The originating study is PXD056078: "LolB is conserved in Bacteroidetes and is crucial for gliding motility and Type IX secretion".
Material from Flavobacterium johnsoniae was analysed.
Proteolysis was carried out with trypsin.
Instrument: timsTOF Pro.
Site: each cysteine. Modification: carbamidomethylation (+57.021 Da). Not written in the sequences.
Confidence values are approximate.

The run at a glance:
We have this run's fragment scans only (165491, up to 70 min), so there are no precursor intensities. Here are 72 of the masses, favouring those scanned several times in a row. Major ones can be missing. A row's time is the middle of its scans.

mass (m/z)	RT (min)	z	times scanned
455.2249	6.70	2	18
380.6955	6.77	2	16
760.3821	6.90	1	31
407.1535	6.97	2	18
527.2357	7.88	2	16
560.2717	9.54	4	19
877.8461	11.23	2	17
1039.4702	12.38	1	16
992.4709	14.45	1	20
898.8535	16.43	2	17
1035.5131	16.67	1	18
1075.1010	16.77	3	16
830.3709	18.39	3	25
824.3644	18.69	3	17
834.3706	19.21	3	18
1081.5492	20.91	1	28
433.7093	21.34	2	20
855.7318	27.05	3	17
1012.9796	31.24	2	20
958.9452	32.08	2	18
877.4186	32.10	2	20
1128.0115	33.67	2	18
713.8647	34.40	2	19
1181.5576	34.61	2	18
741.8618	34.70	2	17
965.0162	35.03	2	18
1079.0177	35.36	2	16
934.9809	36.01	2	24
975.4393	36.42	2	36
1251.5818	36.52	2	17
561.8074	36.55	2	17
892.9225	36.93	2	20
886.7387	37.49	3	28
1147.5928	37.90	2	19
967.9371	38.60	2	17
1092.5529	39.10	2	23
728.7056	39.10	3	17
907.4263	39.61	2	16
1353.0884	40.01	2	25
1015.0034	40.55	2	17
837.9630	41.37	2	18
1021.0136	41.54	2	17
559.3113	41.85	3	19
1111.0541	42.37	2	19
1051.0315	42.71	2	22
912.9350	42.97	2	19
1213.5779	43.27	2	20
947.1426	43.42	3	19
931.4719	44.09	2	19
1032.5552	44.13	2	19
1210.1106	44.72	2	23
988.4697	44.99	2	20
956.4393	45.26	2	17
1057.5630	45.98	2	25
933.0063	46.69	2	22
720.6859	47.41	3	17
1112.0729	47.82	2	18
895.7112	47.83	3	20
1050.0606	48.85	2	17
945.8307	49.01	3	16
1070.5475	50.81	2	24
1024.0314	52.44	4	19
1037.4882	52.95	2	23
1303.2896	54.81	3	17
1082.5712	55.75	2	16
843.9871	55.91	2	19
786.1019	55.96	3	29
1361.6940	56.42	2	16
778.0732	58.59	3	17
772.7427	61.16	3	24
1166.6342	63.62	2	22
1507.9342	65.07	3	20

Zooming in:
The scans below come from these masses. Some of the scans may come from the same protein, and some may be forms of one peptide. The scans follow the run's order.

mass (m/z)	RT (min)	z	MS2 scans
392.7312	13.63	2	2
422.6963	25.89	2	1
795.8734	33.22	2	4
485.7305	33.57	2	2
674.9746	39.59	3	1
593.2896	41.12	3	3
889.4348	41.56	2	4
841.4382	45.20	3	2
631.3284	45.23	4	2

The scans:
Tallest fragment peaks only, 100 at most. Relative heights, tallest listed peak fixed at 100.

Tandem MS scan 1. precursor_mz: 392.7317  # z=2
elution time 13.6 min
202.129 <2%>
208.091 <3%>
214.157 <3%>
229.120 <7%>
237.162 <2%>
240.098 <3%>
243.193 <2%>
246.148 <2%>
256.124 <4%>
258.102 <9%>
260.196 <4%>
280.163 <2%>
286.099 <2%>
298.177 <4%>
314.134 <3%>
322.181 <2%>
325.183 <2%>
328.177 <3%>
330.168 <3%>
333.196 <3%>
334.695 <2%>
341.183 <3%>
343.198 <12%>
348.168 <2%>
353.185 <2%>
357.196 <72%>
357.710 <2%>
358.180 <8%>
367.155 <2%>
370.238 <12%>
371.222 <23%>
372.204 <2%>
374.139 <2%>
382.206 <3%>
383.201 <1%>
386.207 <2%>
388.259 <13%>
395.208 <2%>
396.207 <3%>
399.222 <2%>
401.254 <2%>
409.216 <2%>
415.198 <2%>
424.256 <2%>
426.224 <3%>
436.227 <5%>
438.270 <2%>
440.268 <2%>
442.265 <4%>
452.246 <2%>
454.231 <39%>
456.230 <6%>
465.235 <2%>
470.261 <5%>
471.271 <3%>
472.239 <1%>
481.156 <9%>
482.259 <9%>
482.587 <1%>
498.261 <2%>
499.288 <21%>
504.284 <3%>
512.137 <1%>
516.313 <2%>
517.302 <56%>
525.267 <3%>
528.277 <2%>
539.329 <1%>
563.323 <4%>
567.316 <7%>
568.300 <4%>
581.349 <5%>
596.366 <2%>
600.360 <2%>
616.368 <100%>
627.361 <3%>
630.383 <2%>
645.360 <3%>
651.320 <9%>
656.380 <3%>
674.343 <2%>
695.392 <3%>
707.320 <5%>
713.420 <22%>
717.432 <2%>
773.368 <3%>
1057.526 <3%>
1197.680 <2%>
Marked peaks: y2 +IK at 260.196 | y3 +Q at 388.259 | y4 +E at 517.302 | y5 +V at 616.368 | y6 +P at 713.420 | b5 at 525.267 | y3-NH3 at 371.222 | y4-H2O at 499.288 | PVEQ internal at 454.231 | VEQI internal at 470.261 | PVEQI internal at 567.316
Sequences that fit:
* APVEQIK | 99%
From: Nucleoside-diphosphate-sugar epimerase (SAMN05444388_101748, A0A1M5H8S7)

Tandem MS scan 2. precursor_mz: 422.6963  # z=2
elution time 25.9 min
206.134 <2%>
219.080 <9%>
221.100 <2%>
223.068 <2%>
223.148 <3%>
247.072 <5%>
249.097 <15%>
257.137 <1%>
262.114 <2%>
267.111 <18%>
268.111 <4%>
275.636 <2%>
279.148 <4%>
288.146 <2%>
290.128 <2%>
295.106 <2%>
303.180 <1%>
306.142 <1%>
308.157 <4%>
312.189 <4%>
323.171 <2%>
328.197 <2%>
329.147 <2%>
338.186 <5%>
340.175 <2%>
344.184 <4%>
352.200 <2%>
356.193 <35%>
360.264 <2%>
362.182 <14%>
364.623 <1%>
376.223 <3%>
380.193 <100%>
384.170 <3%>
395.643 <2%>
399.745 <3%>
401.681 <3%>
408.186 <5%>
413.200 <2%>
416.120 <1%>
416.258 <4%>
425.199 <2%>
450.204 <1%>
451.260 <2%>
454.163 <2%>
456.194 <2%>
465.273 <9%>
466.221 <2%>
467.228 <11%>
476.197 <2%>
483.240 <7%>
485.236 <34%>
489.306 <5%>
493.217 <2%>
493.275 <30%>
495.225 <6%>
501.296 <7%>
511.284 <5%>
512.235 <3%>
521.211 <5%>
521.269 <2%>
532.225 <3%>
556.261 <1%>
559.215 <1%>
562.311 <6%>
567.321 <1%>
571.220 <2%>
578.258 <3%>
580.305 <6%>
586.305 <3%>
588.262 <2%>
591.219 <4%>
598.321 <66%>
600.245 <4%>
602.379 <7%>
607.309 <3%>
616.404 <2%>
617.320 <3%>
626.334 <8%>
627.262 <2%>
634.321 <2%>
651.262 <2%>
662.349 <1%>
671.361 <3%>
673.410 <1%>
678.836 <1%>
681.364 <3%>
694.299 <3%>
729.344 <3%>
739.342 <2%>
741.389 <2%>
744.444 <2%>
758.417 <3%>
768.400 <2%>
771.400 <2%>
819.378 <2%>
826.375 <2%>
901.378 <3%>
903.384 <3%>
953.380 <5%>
Marked peaks: y3 +HLS at 356.193 | y4 +E at 485.236 | y5 +I at 598.321 | b2 +DM at 247.072 | b6 at 739.342 | y3-H2O at 338.186 | y4-H2O at 467.228 | y5-H2O at 580.305 | a2 at 219.080 | IEH-H2O internal at 362.182 | IEH internal at 380.193 | IEHL internal at 493.275
Sequences that fit:
* DMIEHLS | 60%
* anything else | 40%
From: Nucleoside-diphosphate-sugar epimerase (SAMN05444388_101748, A0A1M5H8S7), if the peptide is right

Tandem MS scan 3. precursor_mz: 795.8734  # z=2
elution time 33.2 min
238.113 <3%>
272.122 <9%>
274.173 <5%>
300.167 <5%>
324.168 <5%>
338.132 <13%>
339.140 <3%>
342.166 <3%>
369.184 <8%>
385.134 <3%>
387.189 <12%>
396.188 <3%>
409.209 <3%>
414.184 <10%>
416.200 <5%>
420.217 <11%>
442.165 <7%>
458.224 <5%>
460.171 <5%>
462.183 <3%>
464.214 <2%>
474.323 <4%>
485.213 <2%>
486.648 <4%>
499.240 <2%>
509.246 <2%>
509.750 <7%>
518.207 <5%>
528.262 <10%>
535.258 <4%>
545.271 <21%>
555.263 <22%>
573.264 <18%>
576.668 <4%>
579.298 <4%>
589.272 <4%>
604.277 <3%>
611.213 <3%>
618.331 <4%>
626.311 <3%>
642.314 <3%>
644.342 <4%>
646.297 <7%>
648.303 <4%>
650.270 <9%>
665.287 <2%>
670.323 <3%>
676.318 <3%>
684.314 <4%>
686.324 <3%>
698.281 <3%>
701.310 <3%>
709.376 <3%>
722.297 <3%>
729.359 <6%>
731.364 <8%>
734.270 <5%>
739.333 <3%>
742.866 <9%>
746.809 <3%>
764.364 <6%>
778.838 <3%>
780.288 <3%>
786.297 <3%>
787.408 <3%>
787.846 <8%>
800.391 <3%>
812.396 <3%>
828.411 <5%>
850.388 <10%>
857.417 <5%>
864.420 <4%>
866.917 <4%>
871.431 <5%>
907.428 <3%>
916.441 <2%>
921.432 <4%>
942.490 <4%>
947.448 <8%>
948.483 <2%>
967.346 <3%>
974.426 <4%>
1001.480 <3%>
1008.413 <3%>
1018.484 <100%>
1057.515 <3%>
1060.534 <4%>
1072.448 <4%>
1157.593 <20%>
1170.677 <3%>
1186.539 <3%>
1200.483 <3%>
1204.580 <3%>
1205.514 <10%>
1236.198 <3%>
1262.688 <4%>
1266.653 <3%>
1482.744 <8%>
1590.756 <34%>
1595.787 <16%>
Marked peaks: y4 at 420.217 | y6 +DD at 650.270 | y8 +SI at 850.388 | y9 +A at 921.432 | y10 +P at 1018.484 | y10++ at 509.750 | y11 +W at 1204.580 | y12++ +S at 646.297 | y14++ +AD at 739.333 | b4 at 387.189 | b5 +W at 573.264 | b6 +P at 670.323 | y11-H2O at 1186.539 | b4-H2O at 369.184 | b5-H2O at 555.263 | a5 at 545.271
Sequences that fit:
* IADSWPASIDDSSAR | 99%
From: Nucleoside-diphosphate-sugar epimerase (SAMN05444388_101748, A0A1M5H8S7)

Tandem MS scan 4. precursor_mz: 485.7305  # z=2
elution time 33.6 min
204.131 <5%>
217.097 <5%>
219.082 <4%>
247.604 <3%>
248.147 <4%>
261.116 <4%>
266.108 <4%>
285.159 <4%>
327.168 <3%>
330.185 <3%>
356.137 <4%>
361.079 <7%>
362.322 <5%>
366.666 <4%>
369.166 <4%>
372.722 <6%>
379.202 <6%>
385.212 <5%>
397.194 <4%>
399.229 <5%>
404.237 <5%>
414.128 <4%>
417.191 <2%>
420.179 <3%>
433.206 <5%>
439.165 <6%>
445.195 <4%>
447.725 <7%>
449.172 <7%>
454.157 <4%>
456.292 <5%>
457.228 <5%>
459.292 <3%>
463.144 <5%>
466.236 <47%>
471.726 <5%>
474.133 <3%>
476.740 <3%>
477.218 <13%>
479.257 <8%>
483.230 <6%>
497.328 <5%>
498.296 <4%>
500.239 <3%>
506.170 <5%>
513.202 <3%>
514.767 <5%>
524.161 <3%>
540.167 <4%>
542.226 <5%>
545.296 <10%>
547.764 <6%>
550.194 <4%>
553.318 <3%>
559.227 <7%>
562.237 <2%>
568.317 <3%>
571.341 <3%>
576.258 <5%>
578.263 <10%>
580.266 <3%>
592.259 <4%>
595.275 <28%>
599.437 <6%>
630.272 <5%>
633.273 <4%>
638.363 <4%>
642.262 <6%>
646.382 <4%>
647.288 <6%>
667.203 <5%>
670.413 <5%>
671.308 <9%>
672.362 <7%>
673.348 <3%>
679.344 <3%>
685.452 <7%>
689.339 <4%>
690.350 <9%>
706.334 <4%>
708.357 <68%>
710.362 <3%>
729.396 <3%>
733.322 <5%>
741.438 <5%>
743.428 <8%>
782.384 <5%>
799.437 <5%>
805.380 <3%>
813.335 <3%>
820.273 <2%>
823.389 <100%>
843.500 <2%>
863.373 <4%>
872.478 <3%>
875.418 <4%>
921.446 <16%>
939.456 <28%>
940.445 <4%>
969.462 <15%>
Marked peaks: y3 +MTK at 379.202 | y4 +S at 466.236 | y5 +E at 595.275 | y6 +L at 708.357 | y7 +D at 823.389 | b5 at 592.259 | y6-H2O at 690.350 | y7-H2O at 805.380 | precursor-NH3++ at 477.218 | DLES internal at 445.195 | ESMT internal at 449.172
Sequences that fit:
* FDLESMTK | 99%
From: Nucleoside-diphosphate-sugar epimerase (SAMN05444388_101748, A0A1M5H8S7)

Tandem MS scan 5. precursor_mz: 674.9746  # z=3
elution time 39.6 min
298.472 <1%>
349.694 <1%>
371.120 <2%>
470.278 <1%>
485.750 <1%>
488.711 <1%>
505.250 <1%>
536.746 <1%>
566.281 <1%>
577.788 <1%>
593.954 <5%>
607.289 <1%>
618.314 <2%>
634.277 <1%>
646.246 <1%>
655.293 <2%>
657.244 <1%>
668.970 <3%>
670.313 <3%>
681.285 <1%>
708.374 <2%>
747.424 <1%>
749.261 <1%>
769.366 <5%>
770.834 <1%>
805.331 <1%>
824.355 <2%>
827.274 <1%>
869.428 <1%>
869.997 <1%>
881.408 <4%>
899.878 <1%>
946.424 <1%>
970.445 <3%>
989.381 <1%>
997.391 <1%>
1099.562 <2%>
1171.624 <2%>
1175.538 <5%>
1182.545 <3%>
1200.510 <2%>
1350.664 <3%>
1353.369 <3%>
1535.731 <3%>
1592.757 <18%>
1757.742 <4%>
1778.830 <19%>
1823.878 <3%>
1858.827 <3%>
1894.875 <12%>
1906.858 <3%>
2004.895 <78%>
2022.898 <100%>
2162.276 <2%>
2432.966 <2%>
Marked peaks: y8 at 970.445 | y10++ +HK at 618.314 | y12 +WN at 1535.731 | y13 +G at 1592.757 | y14 +W at 1778.830 | b9 at 1200.510 | y14-NH3++ at 881.408 | b12-NH3++ at 770.834 | b14-H2O at 1757.742 | precursor-H2O+++ at 668.970 | precursor at 2022.898
Sequences that fit:
* EDWGWNHKFDLESMTK | 90%
From: Nucleoside-diphosphate-sugar epimerase (SAMN05444388_101748, A0A1M5H8S7)

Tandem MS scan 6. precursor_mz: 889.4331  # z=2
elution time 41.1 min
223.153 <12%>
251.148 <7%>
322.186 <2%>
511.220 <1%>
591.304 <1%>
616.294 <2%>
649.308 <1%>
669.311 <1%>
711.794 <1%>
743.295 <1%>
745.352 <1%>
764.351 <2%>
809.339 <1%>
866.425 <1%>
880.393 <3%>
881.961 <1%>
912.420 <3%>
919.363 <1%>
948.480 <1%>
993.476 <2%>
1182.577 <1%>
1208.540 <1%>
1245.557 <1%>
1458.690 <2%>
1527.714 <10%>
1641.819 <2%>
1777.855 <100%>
Marked peaks: y2 +FR at 322.186 | y7 at 912.420 | y12 at 1527.714 | y12++ at 764.351 | b2 +HI at 251.148 | b7 at 866.425 | a2 at 223.153 | PEFEI internal at 616.294
Sequences that fit:
* HIPEFEITYNPDFR | 60%
* anything else | 40%
From: Nucleoside-diphosphate-sugar epimerase (SAMN05444388_101748, A0A1M5H8S7), if the peptide is right

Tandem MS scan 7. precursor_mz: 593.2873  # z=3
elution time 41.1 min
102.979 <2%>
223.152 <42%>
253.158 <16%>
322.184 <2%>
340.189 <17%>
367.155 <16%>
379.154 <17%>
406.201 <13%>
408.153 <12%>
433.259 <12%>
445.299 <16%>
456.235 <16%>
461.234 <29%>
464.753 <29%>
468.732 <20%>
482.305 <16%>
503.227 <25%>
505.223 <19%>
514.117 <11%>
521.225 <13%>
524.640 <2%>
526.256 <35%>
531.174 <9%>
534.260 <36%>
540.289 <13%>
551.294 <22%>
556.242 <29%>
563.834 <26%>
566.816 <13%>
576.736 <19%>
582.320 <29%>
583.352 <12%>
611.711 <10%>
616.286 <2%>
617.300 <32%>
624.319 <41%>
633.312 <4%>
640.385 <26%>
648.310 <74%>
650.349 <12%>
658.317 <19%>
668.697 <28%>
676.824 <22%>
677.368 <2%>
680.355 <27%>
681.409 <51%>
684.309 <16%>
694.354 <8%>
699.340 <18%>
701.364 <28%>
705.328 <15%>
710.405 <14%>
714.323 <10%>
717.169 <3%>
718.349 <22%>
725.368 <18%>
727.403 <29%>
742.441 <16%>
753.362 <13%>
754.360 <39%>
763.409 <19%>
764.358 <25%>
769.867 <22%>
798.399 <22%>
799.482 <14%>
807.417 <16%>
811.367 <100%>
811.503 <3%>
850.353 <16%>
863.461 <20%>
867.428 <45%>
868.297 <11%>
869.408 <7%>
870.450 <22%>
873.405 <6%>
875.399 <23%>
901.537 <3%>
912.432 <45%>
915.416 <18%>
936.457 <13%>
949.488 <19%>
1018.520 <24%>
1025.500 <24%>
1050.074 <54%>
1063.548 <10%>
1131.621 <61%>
Marked peaks: y2 +FR at 322.184 | y4 +PD at 534.260 | y5 +N at 648.310 | y6 +Y at 811.367 | y7 +T at 912.432 | y8 +I at 1025.500 | y12++ at 764.358 | b5 at 624.319 | b6 +E at 753.362 | b8-H2O at 949.488 | a2 at 223.152 | IPE internal at 340.189
Sequences that fit:
* HIPEFEITYNPDFR | 99%
From: Nucleoside-diphosphate-sugar epimerase (SAMN05444388_101748, A0A1M5H8S7)

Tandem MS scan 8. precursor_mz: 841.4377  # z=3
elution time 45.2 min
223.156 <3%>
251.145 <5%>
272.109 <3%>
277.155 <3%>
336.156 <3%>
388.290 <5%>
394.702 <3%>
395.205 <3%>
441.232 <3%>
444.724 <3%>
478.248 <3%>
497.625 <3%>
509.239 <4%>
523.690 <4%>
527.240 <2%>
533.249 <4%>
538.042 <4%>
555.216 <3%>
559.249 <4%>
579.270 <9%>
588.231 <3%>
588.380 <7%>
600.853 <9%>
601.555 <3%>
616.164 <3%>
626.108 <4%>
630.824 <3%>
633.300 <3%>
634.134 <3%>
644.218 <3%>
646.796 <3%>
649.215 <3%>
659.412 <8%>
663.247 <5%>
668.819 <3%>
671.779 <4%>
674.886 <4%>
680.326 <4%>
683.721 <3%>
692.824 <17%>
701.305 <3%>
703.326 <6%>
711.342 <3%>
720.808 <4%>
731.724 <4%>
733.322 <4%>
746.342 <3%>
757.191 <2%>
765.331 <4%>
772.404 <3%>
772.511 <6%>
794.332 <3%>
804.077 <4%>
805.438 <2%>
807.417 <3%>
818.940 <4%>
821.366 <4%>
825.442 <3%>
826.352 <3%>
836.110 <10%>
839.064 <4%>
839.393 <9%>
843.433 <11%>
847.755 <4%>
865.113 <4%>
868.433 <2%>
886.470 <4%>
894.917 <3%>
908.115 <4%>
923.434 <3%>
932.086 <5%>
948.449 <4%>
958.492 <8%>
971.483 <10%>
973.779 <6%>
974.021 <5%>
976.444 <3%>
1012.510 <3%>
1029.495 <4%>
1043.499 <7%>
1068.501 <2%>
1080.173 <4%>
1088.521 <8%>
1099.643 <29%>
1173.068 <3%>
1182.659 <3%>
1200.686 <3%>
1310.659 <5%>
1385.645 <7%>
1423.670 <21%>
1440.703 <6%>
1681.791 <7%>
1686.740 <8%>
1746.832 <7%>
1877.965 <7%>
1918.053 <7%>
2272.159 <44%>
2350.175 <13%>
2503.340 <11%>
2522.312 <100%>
Marked peaks: y3 +IKK at 388.290 | y5 +AE at 588.380 | y6 +A at 659.412 | y10 at 1099.643 | y11 +T at 1200.686 | y11++ at 600.853 | y15++ at 818.940 | y21 at 2272.159 | b10 at 1088.521 | b13 +SFT at 1423.670 | y11-H2O at 1182.659 | b8-H2O at 868.433 | b11-H2O++ at 579.270 | b13-H2O++ at 703.326 | b17-H2O++ at 923.434 | a2 at 223.156 | precursor at 2522.312 | SFT internal at 336.156
Sequences that fit:
* IHSSYNLAAMSFTPTEIAAEIKK | 90%
From: Nucleoside-diphosphate-sugar epimerase (SAMN05444388_101748, A0A1M5H8S7)

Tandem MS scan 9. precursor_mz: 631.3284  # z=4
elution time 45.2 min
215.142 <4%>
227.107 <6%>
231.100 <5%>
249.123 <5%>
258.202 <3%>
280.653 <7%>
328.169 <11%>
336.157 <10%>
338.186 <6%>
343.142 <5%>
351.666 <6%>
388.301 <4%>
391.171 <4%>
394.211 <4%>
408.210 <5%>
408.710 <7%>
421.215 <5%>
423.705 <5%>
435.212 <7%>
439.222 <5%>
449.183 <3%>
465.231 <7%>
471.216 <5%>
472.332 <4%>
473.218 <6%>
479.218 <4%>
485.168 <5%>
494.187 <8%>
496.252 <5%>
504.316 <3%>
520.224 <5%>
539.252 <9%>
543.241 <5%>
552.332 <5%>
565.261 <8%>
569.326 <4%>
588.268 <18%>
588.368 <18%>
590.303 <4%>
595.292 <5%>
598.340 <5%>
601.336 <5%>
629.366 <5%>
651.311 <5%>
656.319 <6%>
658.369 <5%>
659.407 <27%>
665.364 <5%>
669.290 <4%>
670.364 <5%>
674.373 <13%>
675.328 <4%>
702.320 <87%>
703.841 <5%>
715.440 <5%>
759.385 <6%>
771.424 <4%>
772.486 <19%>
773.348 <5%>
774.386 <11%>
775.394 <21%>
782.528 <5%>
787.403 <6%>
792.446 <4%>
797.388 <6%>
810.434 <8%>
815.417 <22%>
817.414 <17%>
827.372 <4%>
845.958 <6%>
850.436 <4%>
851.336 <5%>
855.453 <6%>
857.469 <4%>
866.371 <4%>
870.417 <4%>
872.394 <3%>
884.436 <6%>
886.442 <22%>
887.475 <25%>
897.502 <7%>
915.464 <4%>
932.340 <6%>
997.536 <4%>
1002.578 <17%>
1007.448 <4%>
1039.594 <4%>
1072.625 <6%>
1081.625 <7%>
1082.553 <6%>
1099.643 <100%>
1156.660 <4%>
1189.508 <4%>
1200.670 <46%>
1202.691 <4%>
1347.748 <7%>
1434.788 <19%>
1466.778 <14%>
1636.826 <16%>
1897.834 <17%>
The same neutral mass as scan 8, at another charge and at about the same time. The peaks in common include scan 8's y5, y6, y10 and y11.
Marked peaks: y5 at 588.368 | y6 +A at 659.407 | y7 +I at 772.486 | y9 +TE at 1002.578 | y10 +P at 1099.643 | y11 +T at 1200.670 | y12 +F at 1347.748 | y12++ at 674.373 | y13 +S at 1434.788 | b3 +IHS at 338.186 | b5 +SY at 588.268 | b6 +N at 702.320 | b6++ at 351.666 | b7 +L at 815.417 | b7++ at 408.210 | b8 +A at 886.442 | y10-H2O at 1081.625 | y12-H2O++ at 665.364 | y15-NH3++ at 810.434 | b7-H2O at 797.388 | b8-NH3++ at 435.212 | a7 at 787.403 | FT internal at 249.123 | SFT internal at 336.157
Sequences that fit:
* IHSSYNLAAMSFTPTEIAAEIKK | 99%
From: Nucleoside-diphosphate-sugar epimerase (SAMN05444388_101748, A0A1M5H8S7)

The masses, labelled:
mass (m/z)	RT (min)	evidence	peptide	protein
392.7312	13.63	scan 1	APVEQIK	Nucleoside-diphosphate-sugar epimerase (A0A1M5H8S7)
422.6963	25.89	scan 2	DMIEHLS (uncertain)	Nucleoside-diphosphate-sugar epimerase (A0A1M5H8S7), if the peptide is right
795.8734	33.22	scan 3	IADSWPASIDDSSAR	Nucleoside-diphosphate-sugar epimerase (A0A1M5H8S7)
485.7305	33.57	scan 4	FDLESMTK	Nucleoside-diphosphate-sugar epimerase (A0A1M5H8S7)
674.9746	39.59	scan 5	EDWGWNHKFDLESMTK	Nucleoside-diphosphate-sugar epimerase (A0A1M5H8S7)
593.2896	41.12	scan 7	HIPEFEITYNPDFR	Nucleoside-diphosphate-sugar epimerase (A0A1M5H8S7)
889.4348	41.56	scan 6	HIPEFEITYNPDFR (uncertain)	Nucleoside-diphosphate-sugar epimerase (A0A1M5H8S7), if the peptide is right
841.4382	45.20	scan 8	IHSSYNLAAMSFTPTEIAAEIKK	Nucleoside-diphosphate-sugar epimerase (A0A1M5H8S7)
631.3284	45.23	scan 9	IHSSYNLAAMSFTPTEIAAEIKK	Nucleoside-diphosphate-sugar epimerase (A0A1M5H8S7)

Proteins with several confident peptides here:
- Scans 1, 3, 4, 5, 7, 8 and 9: 6 peptides of Nucleoside-diphosphate-sugar epimerase (SAMN05444388_101748, A0A1M5H8S7). These scans cover residues 229-272 and 275-305 of its 312 residues. Scans 2 and 6 may belong here too.